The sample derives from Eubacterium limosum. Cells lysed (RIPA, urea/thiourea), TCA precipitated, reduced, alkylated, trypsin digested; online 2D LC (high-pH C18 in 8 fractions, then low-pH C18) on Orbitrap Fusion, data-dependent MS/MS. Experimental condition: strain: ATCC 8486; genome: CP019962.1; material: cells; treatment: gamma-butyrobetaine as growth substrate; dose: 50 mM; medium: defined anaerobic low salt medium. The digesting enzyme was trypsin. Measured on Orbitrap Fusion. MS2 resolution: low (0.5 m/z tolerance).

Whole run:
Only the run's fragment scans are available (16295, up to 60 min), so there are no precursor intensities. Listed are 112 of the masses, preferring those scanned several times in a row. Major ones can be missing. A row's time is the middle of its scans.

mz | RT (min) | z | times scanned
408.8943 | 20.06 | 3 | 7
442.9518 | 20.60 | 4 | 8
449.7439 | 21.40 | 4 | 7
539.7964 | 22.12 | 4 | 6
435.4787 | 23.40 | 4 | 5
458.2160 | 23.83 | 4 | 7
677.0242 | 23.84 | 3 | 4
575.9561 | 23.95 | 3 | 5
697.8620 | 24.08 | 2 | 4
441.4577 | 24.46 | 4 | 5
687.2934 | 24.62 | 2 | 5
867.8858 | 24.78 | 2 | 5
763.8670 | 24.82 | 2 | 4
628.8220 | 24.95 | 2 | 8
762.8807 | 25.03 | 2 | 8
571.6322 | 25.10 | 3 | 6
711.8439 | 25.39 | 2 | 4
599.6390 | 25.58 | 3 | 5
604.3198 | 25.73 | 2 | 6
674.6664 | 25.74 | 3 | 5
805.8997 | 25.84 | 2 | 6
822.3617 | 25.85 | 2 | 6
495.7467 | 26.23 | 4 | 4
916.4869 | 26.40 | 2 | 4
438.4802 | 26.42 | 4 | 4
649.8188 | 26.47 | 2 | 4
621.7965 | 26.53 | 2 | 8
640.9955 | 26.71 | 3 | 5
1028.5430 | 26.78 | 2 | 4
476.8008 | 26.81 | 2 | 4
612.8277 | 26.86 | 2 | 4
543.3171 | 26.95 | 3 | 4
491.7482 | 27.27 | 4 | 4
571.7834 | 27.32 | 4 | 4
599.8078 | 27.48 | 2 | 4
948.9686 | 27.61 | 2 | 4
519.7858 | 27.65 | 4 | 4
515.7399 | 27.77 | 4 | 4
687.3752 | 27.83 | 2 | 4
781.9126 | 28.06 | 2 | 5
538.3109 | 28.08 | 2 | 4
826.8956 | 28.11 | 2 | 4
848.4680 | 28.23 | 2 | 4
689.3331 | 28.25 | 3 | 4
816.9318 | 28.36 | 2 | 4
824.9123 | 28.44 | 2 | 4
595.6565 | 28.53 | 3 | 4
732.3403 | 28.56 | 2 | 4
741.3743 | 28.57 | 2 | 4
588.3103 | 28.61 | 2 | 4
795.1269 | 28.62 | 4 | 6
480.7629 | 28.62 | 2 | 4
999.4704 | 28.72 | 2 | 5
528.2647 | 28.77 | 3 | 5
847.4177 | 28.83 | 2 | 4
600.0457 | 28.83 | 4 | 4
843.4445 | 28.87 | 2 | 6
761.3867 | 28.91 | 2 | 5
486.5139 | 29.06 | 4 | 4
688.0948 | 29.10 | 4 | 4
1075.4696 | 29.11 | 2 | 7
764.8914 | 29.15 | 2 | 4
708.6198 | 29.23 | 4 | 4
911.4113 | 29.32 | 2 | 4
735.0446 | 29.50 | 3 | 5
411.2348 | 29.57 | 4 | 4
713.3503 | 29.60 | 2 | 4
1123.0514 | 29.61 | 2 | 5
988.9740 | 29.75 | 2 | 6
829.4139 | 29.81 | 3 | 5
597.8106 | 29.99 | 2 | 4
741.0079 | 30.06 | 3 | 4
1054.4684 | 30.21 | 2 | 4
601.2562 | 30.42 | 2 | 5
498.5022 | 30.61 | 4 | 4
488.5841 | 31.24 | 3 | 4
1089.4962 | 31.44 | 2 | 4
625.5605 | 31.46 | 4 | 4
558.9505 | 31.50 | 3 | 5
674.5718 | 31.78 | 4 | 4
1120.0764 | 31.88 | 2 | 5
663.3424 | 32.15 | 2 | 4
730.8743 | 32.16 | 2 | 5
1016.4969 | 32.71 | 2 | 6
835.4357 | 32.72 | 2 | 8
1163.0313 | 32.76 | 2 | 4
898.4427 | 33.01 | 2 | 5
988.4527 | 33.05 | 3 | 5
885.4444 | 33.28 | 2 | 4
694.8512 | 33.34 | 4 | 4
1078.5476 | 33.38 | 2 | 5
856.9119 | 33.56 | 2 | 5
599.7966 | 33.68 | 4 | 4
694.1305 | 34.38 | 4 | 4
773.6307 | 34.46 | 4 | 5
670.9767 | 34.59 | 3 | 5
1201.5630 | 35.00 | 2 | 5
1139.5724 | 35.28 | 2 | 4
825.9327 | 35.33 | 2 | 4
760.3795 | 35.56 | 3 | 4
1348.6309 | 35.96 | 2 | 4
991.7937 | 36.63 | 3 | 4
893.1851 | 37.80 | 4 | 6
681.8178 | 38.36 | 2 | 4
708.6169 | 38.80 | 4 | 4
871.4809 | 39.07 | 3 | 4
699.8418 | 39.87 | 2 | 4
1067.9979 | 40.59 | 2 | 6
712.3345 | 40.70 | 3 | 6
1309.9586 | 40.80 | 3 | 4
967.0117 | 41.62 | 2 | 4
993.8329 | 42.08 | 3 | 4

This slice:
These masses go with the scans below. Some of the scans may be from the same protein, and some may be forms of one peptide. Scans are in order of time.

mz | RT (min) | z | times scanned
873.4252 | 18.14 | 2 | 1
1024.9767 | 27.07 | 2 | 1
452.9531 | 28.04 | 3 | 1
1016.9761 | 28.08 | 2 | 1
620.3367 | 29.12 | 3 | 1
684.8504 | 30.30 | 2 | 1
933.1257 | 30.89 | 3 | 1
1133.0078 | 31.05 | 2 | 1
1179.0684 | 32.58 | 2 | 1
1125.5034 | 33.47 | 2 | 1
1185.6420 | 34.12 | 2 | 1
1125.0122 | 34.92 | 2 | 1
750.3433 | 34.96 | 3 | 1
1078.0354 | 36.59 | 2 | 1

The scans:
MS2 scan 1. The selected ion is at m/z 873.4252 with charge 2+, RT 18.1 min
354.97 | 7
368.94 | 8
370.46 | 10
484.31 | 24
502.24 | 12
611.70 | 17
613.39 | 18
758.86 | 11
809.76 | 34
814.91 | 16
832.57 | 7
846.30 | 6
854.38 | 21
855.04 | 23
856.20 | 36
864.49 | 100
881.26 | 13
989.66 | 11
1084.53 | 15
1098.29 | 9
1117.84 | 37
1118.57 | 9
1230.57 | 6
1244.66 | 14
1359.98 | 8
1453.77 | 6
Marked peaks:
502.24: y4
989.66: y8
1117.84: y9
1230.57: y10
1359.98: y11
1244.66: b10
484.31: y4-H2O
613.39: y5-NH3
370.46: b3-NH3
1453.77: b12-NH3
864.49: precursor-H2O++
Best candidate: EQEEIKTEEKPEEK
Certainty: good, 90%
Source protein: Uncharacterized protein (B2M23_08210, A0AAC9QTC2)

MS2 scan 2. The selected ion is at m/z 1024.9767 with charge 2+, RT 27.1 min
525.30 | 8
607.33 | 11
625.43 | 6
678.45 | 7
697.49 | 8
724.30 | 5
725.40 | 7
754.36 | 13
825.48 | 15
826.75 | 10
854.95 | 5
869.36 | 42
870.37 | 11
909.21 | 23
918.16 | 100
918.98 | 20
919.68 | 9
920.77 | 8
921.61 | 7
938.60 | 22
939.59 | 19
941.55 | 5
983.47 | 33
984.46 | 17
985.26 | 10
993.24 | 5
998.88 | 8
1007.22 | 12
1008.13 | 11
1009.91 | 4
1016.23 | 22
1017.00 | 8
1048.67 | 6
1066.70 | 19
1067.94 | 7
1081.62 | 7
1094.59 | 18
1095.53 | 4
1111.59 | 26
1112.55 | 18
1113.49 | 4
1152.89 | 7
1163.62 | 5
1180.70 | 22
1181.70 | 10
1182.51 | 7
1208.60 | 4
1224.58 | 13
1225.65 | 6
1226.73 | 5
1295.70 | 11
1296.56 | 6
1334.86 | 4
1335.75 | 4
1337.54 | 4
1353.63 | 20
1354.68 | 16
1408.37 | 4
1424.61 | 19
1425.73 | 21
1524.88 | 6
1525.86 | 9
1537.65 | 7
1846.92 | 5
Marked peaks:
525.30: y5
697.49: y7
754.36: y8
869.36: y9
983.47: y10
1111.59: y11
1224.58: y12
1353.63: y13
1424.61: y14
1537.65: y15
918.16: y18++
625.43: b6
825.48: b8
938.60: b9
1066.70: b10
1180.70: b11
1295.70: b12
1524.88: b15
909.21: y18-H2O++
607.33: b6-H2O
678.45: b7-H2O
1048.67: b10-H2O
1163.62: b11-NH3
1334.86: b13-H2O
1335.75: b13-NH3
1016.23: precursor-H2O++
870.37: y9 13C
984.46: y10 13C
1112.55: y11 13C
1181.70: b11 13C
1225.65: y12 13C
1296.56: b12 13C
1354.68: y13 13C
1425.73: y14 13C
Best candidate: LTPEAIAEIQNN[Deamidated]GGDSSM[Oxidation]GK
Certainty: good, 95%
Source protein: Uncharacterized protein (B2M23_08210, A0AAC9QTC2)

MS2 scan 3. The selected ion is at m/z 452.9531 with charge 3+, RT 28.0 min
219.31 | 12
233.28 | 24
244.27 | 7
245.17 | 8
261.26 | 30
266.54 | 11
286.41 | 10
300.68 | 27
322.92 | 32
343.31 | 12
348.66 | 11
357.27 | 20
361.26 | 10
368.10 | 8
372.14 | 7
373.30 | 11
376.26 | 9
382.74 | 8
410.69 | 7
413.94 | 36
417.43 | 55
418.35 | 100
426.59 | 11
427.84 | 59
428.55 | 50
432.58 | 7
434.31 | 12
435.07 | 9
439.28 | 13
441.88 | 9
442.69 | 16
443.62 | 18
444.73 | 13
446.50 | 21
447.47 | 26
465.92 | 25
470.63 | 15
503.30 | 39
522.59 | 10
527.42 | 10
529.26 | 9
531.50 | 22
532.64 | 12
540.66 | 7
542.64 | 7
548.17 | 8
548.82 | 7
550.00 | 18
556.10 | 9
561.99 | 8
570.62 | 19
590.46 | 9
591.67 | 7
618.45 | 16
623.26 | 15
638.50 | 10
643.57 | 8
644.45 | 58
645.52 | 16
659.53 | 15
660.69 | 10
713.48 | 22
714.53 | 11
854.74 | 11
Marked peaks:
418.35: y4
531.50: y5
644.45: y6
322.92: y6++
854.74: y8
427.84: y8++
503.30: b5
300.68: b6++
713.48: b7
357.27: b7++
413.94: b8++
470.63: b9++
570.62: b11++
376.26: a4
645.52: y6 13C
714.53: b7 13C
Best candidate: KSSTVPIIIISAK
Certainty: firm, 99%
Source protein: Stage 0 sporulation protein A homolog (B2M23_10860, A0AAC9QUX3)

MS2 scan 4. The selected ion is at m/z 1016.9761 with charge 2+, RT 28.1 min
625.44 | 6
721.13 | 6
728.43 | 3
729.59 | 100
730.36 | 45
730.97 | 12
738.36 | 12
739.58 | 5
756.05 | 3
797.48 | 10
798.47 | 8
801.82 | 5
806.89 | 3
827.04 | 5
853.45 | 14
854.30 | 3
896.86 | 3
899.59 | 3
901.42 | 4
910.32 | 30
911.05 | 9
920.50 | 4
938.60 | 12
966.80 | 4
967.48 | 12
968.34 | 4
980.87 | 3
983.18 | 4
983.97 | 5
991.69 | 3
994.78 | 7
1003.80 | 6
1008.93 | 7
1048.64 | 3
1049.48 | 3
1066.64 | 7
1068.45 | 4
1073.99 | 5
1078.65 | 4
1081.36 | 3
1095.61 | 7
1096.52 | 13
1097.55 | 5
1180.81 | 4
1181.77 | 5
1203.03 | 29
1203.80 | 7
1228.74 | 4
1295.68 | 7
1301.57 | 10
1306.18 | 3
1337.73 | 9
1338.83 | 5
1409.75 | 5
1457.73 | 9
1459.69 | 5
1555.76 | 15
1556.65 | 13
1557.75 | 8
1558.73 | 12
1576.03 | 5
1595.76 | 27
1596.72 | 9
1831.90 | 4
Relative to scan 2, the neutral mass is about 16.00 Da lighter. Shared peaks include scan 2's b6, b9, b10, b11 and b12. Shifted by that mass: that scan's y8 to 738.36, y9 to 853.45, y10 to 967.48, y11 to 1095.61, y13 to 1337.73.
Marked peaks:
738.36: y8
853.45: y9
967.48: y10
1095.61: y11
1337.73: y13
910.32: y18++
625.44: b6
938.60: b9
1066.64: b10
1180.81: b11
1295.68: b12
1409.75: b14
920.50: b9-H2O
1048.64: b10-H2O
797.48: a8
854.30: y9 13C
968.34: y10 13C
1338.83: y13 13C
Best candidate: LTPEAIAEIQNN[Deamidated]GGDSSMGK
Certainty: good, 90%
Source protein: Uncharacterized protein (B2M23_08210, A0AAC9QTC2)

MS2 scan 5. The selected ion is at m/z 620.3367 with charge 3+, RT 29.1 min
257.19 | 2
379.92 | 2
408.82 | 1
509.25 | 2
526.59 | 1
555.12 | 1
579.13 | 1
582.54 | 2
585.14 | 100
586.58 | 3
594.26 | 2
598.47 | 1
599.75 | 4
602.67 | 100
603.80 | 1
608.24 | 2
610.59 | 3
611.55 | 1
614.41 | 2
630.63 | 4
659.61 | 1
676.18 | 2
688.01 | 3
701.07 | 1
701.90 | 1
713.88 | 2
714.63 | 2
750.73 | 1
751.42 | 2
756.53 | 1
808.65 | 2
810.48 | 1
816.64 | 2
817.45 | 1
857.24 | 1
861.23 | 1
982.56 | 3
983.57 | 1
Marked peaks:
602.67: y12-H2O++
614.41: precursor-H2O+++
Best candidate: KLPAVETLGAASVIC[Carbamidomethyl]SDK
Certainty: speculative, 35%
Source protein: P-type Ca(2+) transporter (PTZ04_01775, A0ABT5UJA2), if the peptide is right

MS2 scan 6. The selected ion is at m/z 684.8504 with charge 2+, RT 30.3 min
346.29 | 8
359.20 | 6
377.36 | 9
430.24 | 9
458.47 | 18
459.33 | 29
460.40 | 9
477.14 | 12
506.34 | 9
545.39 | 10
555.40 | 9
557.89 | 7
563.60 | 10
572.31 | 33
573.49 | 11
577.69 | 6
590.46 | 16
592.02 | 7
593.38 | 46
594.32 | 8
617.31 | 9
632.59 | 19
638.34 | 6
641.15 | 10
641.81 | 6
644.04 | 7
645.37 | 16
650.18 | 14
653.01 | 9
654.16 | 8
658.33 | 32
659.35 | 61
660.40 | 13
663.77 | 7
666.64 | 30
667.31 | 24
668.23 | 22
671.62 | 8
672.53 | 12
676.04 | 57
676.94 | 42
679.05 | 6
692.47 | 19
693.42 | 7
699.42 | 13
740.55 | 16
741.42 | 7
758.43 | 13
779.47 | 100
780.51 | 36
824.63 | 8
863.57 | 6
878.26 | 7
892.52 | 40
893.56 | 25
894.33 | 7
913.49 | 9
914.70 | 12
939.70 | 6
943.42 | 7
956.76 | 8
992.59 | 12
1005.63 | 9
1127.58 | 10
Marked peaks:
377.36: y3
506.34: y4
593.38: y5
692.47: y6
779.47: y7
892.52: y8
1005.63: y9
590.46: b5
863.57: b8
992.59: b9
359.20: y3-H2O
346.29: b3-H2O
459.33: b4-H2O
572.31: b5-H2O
659.35: b6-H2O
758.43: b7-H2O
676.04: precursor-H2O++
460.40: b4-H2O 13C
573.49: b5-H2O 13C
594.32: y5 13C
660.40: b6-H2O 13C
693.42: y6 13C
780.51: y7 13C
893.56: y8 13C
Best candidate: ESFLLSVSETEK
Certainty: firm, 99%
Source protein: P-type Ca(2+) transporter (PTZ04_01775, A0ABT5UJA2)

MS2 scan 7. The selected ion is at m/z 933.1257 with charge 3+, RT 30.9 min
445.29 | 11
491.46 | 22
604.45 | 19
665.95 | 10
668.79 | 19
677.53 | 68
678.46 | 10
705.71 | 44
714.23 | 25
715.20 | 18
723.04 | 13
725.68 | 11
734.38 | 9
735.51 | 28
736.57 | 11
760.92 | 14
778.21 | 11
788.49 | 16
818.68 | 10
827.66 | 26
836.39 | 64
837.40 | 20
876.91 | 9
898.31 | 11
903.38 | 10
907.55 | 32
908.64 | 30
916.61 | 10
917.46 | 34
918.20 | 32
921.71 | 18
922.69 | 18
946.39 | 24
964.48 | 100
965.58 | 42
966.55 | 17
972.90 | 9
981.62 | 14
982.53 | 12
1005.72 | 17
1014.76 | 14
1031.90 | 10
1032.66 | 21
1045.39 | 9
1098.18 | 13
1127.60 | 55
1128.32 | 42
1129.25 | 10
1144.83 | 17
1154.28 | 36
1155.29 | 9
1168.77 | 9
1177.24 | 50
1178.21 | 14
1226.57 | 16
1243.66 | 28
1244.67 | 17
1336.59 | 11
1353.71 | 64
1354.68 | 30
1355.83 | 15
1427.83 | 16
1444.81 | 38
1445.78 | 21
Marked peaks:
491.46: y4
604.45: y5
735.51: y6
836.39: y7
907.55: y8
964.48: y9
1127.60: y10
1353.71: y12
677.53: y12++
734.38: y13++
778.21: y14++
1005.72: y18++
1177.24: y21++
445.29: b4
788.49: b7
903.38: b8
1243.66: b11
665.95: b12++
1444.81: b13
723.04: b13++
917.46: b16++
981.62: b18++
1154.28: b21++
946.39: b17++ or y9-H2O
1226.57: y22++ or b11-NH3
736.57: y6 13C
837.40: y7 13C
965.58: y9 13C
1244.67: b11 13C
1354.68: y12 13C
1445.78: b13 13C
Best candidate: TPFVVEDDKIVSNPEYGATMINTEK
Certainty: firm, 99%
Source protein: Uncharacterized protein (B2M23_08210, A0AAC9QTC2)

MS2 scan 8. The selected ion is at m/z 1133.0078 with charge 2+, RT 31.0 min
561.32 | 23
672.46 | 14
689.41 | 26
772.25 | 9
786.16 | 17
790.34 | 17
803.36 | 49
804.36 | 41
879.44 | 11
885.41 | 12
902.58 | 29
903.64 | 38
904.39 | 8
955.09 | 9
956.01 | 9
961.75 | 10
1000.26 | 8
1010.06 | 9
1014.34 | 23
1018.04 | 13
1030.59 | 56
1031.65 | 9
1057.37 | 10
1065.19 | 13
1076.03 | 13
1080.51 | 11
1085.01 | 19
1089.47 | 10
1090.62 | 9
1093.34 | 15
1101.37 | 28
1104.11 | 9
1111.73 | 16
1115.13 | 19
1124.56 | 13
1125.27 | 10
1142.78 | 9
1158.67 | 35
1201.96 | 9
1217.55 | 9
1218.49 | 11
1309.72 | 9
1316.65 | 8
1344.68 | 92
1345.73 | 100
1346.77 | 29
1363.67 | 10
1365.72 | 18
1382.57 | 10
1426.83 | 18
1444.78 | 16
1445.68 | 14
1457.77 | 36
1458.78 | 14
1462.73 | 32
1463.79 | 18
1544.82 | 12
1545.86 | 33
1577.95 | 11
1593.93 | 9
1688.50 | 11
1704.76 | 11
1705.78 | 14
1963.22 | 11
Marked peaks:
561.32: y4
689.41: y5
803.36: y6
902.58: y7
1030.59: y8
1158.67: y9
1344.68: y10
1457.77: y11
1544.82: y12
1018.04: y16++
1363.67: b11
1462.73: b12
1704.76: b14
885.41: y7-NH3
790.34: b7-H2O
1089.47: b9-H2O
1217.55: b10-H2O
1218.49: b10-NH3
1345.73: b11-H2O
1444.78: b12-H2O
1031.65: y8 13C
1090.62: b9-H2O 13C
1346.77: b11-H2O 13C
1458.78: y11 13C
1463.79: b12 13C
1705.78: b14 13C
Best candidate: TEDDM[Oxidation]LSIWQQVNQEQER
Certainty: firm, 99%
Source protein: Uncharacterized protein (B2M23_08210, A0AAC9QTC2)

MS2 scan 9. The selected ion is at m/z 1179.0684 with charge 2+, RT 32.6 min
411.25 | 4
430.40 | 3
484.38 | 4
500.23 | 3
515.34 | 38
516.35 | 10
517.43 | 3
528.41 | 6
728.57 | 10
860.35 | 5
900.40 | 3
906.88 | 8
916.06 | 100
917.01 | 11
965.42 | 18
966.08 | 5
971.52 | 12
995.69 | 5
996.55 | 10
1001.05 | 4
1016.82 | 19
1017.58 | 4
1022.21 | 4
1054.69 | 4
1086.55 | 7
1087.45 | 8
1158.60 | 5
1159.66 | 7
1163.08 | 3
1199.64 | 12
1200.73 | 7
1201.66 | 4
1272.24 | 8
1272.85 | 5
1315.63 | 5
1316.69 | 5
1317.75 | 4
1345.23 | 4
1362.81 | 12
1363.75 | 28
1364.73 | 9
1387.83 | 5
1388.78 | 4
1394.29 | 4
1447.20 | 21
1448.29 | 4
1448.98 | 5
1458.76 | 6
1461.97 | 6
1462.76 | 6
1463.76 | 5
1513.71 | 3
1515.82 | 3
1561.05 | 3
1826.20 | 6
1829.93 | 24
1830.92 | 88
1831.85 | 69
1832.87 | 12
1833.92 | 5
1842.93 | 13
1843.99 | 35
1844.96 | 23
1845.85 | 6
Marked peaks:
515.34: y5
728.57: y7
900.40: y9
971.52: y10
1086.55: y11
1199.64: y12
1362.81: y13
1829.93: y18
965.42: y19++
528.41: b5
995.69: b10
1158.60: b11
1842.93: b18
411.25: b4-H2O
516.35: y5 13C
1200.73: y12 13C
Best candidate: AEDLVPGDVVYLDAGDNVPADGR
Certainty: firm, 99%
Source protein: P-type Ca(2+) transporter (PTZ04_01775, A0ABT5UJA2)

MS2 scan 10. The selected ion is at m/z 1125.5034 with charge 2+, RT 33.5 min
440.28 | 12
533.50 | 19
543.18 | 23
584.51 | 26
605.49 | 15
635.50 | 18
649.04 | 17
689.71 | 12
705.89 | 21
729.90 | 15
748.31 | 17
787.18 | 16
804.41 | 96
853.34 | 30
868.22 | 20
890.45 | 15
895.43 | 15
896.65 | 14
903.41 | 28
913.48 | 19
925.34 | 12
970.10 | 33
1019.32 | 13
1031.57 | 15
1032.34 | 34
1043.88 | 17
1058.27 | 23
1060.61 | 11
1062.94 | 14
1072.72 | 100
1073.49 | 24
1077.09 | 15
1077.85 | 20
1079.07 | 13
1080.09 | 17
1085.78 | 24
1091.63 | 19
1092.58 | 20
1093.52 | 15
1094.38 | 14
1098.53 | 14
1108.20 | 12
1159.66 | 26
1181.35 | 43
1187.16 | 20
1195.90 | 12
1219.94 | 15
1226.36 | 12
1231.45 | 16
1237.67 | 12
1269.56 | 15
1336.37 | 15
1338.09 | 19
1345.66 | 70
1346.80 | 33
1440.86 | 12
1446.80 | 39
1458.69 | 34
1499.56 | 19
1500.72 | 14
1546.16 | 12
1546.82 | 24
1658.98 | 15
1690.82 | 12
Marked peaks:
804.41: y6
903.41: y7
1031.57: y8
1159.66: y9
1345.66: y10
1458.69: y11
729.90: y11++
1658.98: y13
895.43: y14++
1091.63: b9
1446.80: b12
1346.80: y10 13C
Best candidate: TEDDMLSIWQQVN[Deamidated]QEQER
Certainty: good, 85%
Next best: TEDDMLSIWQQVNQEQ[Deamidated]ER (speculative, 5%); TEDDMLSIWQQVNQ[Deamidated]EQER (speculative, 5%)
Positional isomers that this scan does not fully resolve.
Source protein: Uncharacterized protein (B2M23_08210, A0AAC9QTC2)

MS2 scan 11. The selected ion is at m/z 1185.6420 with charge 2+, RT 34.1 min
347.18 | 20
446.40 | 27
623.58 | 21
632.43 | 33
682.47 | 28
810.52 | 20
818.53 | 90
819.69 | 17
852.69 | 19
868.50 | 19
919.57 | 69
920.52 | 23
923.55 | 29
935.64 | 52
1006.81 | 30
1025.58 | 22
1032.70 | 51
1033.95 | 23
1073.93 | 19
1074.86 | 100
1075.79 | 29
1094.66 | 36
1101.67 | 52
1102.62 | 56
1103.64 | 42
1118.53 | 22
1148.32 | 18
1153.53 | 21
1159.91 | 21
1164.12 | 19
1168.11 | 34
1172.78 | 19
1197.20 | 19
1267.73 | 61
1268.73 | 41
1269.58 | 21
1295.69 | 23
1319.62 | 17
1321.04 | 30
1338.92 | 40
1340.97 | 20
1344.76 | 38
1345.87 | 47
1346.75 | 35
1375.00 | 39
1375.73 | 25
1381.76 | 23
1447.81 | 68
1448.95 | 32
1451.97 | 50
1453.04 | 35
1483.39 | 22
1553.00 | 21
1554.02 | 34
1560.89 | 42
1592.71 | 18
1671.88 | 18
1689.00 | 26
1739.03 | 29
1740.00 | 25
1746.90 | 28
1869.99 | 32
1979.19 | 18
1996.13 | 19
Marked peaks:
446.40: y4
632.43: y6
818.53: y8
919.57: y9
1032.70: y10
1103.64: y11
1319.62: y13
1447.81: y14
1560.89: y15
1689.00: y16
682.47: b7
810.52: b8
923.55: b9
1267.73: b12
1338.92: b13
1451.97: b14
1553.00: b15
1739.03: b17
1996.13: b20
1172.78: y12-H2O
1671.88: y16-NH3
1979.19: b20-NH3
819.69: y8 13C
920.52: y9 13C
1268.73: b12 13C
1448.95: y14 13C
1453.04: b14 13C
1740.00: b17 13C
Best candidate: LIEAAALQIQESALTGESVAVEK
Certainty: firm, 99%
Source protein: P-type Ca(2+) transporter (PTZ04_01775, A0ABT5UJA2)

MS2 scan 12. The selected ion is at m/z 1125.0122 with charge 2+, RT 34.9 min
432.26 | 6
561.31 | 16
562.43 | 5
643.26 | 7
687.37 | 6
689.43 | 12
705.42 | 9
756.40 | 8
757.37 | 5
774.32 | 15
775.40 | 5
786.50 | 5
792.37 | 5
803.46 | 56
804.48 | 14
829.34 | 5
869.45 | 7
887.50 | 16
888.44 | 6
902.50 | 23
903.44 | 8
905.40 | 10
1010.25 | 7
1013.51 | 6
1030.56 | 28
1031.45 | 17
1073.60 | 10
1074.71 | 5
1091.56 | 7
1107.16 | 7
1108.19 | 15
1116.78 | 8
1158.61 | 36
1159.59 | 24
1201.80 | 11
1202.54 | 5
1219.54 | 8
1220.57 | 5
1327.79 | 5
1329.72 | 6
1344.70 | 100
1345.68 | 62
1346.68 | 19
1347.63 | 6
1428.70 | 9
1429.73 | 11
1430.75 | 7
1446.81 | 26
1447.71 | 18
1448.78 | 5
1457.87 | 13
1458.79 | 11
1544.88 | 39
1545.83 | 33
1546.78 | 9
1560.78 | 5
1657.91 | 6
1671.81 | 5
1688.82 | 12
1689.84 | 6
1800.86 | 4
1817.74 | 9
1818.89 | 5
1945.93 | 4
Against scan 8, this peptide measures about 15.99 Da lighter. Recurring here: that scan's y5, y6, y7, y8, y9, y10, y11 and y12. Moved by the same mass, divided by the ion's charge: scan 8's b11 to 1347.63, b12 to 1446.81, b14 to 1688.82, y16++ to 1010.25.
Marked peaks:
432.26: y3
561.31: y4
689.43: y5
803.46: y6
902.50: y7
1030.56: y8
1158.61: y9
1344.70: y10
1457.87: y11
1544.88: y12
1657.91: y13
1010.25: y16++
705.42: b6
792.37: b7
905.40: b8
1091.56: b9
1219.54: b10
1347.63: b11
1446.81: b12
1560.78: b13
1688.82: b14
1817.74: b15
1945.93: b16
786.50: y6-NH3
1013.51: y8-NH3
1327.79: y10-NH3
687.37: b6-H2O
774.32: b7-H2O
887.50: b8-H2O
1073.60: b9-H2O
1202.54: b10-NH3
1329.72: b11-H2O
1428.70: b12-H2O
1429.73: b12-NH3
1671.81: b14-NH3
1800.86: b15-NH3
562.43: y4 13C
775.40: b7-H2O 13C
804.48: y6 13C
903.44: y7 13C
1031.45: y8 13C
1159.59: y9 13C
1220.57: b10 13C
1345.68: y10 13C
1430.75: b12-NH3 13C
1447.71: b12 13C
1458.79: y11 13C
1545.83: y12 13C
1689.84: b14 13C
1818.89: b15 13C
Best candidate: TEDDMLSIWQQVNQEQER
Certainty: firm, 99%
Source protein: Uncharacterized protein (B2M23_08210, A0AAC9QTC2)

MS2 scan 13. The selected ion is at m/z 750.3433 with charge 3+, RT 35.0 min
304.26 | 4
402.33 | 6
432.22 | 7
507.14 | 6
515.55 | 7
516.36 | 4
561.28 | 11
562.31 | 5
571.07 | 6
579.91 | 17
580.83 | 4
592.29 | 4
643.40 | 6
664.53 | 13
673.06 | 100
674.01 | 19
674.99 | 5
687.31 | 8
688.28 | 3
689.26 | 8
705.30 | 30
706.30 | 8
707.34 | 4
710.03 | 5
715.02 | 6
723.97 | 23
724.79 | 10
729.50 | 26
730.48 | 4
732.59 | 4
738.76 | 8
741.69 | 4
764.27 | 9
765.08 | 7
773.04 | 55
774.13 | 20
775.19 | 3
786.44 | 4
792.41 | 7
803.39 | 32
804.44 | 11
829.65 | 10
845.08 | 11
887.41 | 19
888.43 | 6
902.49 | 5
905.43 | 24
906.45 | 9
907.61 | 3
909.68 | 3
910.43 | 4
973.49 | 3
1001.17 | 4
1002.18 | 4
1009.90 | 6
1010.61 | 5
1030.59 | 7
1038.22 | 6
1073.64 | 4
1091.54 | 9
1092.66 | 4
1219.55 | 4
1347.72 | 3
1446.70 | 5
Same neutral mass as scan 12, in a different charge state and at about the same time. The peaks in common include that scan's b12, y3, y4, y5, y6, y7, y8 and y16++.
Marked peaks:
304.26: y2
432.22: y3
561.28: y4
689.26: y5
803.39: y6
402.33: y6++
902.49: y7
1030.59: y8
579.91: y9++
673.06: y10++
729.50: y11++
773.04: y12++
829.65: y13++
1009.90: y16++
592.29: b5
705.30: b6
792.41: b7
905.43: b8
1091.54: b9
1219.55: b10
1347.72: b11
1446.70: b12
723.97: b12++
845.08: b14++
909.68: b15++
973.49: b16++
1038.22: b17++
786.44: y6-NH3
687.31: b6-H2O
887.41: b8-H2O
715.02: b12-H2O++
562.31: y4 13C
688.28: b6-H2O 13C
706.30: b6 13C
804.44: y6 13C
888.43: b8-H2O 13C
906.45: b8 13C
1092.66: b9 13C
Best candidate: TEDDMLSIWQQVNQEQER
Certainty: firm, 99%
Source protein: Uncharacterized protein (B2M23_08210, A0AAC9QTC2)

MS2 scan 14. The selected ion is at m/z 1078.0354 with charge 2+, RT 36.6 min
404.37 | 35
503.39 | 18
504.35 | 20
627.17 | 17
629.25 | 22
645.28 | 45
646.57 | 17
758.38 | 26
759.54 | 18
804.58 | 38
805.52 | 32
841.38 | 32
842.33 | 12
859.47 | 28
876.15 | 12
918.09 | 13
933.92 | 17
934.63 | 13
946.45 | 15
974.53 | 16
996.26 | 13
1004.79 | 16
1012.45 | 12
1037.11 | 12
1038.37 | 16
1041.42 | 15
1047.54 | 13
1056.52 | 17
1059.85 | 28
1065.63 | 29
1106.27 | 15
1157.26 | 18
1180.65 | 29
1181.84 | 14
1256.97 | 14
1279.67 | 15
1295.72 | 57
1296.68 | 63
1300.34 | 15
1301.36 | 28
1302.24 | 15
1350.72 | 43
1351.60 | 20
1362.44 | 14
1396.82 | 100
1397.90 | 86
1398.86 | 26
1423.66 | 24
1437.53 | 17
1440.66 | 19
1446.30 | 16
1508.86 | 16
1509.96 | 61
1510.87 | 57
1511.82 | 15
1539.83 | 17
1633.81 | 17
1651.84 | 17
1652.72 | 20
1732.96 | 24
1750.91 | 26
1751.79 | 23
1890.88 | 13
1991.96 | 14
Marked peaks:
404.37: y4
503.39: y5
804.58: y8
1065.63: y10
1180.65: y11
1295.72: y12
1396.82: y13
1509.96: y14
645.28: b6
758.38: b7
859.47: b8
974.53: b9
1350.72: b12
1651.84: b15
1750.91: b16
934.63: y9-NH3
841.38: b8-H2O
1633.81: b15-H2O
1732.96: b16-H2O
1890.88: b18-H2O
504.35: a5
946.45: a9
842.33: b8-H2O 13C
1181.84: y11 13C
1351.60: b12 13C
1397.90: y13 13C
1510.87: y14 13C
1652.72: b15 13C
1751.79: b16 13C
Best candidate: EAAEMILTDDNFSTIVSAVK with an M+1 precursor
Certainty: good, 90%
Source protein: P-type Ca(2+) transporter (PTZ04_01775, A0ABT5UJA2)

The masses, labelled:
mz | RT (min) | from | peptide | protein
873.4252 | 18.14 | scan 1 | EQEEIKTEEKPEEK | Uncharacterized protein (A0AAC9QTC2)
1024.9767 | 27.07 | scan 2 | LTPEAIAEIQNN[Deamidated]GGDSSM[Oxidation]GK | Uncharacterized protein (A0AAC9QTC2)
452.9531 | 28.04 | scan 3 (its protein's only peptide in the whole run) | KSSTVPIIIISAK | Stage 0 sporulation protein A homolog (A0AAC9QUX3) (rests on one peptide)
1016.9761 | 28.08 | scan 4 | LTPEAIAEIQNN[Deamidated]GGDSSMGK | Uncharacterized protein (A0AAC9QTC2)
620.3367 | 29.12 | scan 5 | KLPAVETLGAASVIC[Carbamidomethyl]SDK (only a guess) | P-type Ca(2+) transporter (A0ABT5UJA2), if the peptide is right
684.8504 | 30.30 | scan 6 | ESFLLSVSETEK | P-type Ca(2+) transporter (A0ABT5UJA2)
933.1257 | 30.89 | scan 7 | TPFVVEDDKIVSNPEYGATMINTEK | Uncharacterized protein (A0AAC9QTC2)
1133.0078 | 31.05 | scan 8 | TEDDM[Oxidation]LSIWQQVNQEQER | Uncharacterized protein (A0AAC9QTC2)
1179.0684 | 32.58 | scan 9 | AEDLVPGDVVYLDAGDNVPADGR | P-type Ca(2+) transporter (A0ABT5UJA2)
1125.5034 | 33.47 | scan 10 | TEDDMLSIWQQVN[Deamidated]QEQER (site uncertain) | Uncharacterized protein (A0AAC9QTC2)
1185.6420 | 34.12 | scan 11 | LIEAAALQIQESALTGESVAVEK | P-type Ca(2+) transporter (A0ABT5UJA2)
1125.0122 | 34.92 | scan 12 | TEDDMLSIWQQVNQEQER | Uncharacterized protein (A0AAC9QTC2)
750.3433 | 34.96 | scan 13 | TEDDMLSIWQQVNQEQER | Uncharacterized protein (A0AAC9QTC2)
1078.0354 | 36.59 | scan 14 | EAAEMILTDDNFSTIVSAVK with an M+1 precursor | P-type Ca(2+) transporter (A0ABT5UJA2)

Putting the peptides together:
- Scans 1, 2, 4, 7, 8, 10, 12 and 13: 4 peptides of Uncharacterized protein (B2M23_08210, A0AAC9QTC2). These scans cover residues 257-276, 339-352, 382-406 and 410-427 of its 572 residues.
- Scans 6, 9, 11 and 14: 4 peptides of P-type Ca(2+) transporter (PTZ04_01775, A0ABT5UJA2). These scans cover residues 11-22, 138-183 and 661-680 of its 895 residues. Scan 5 may belong here too.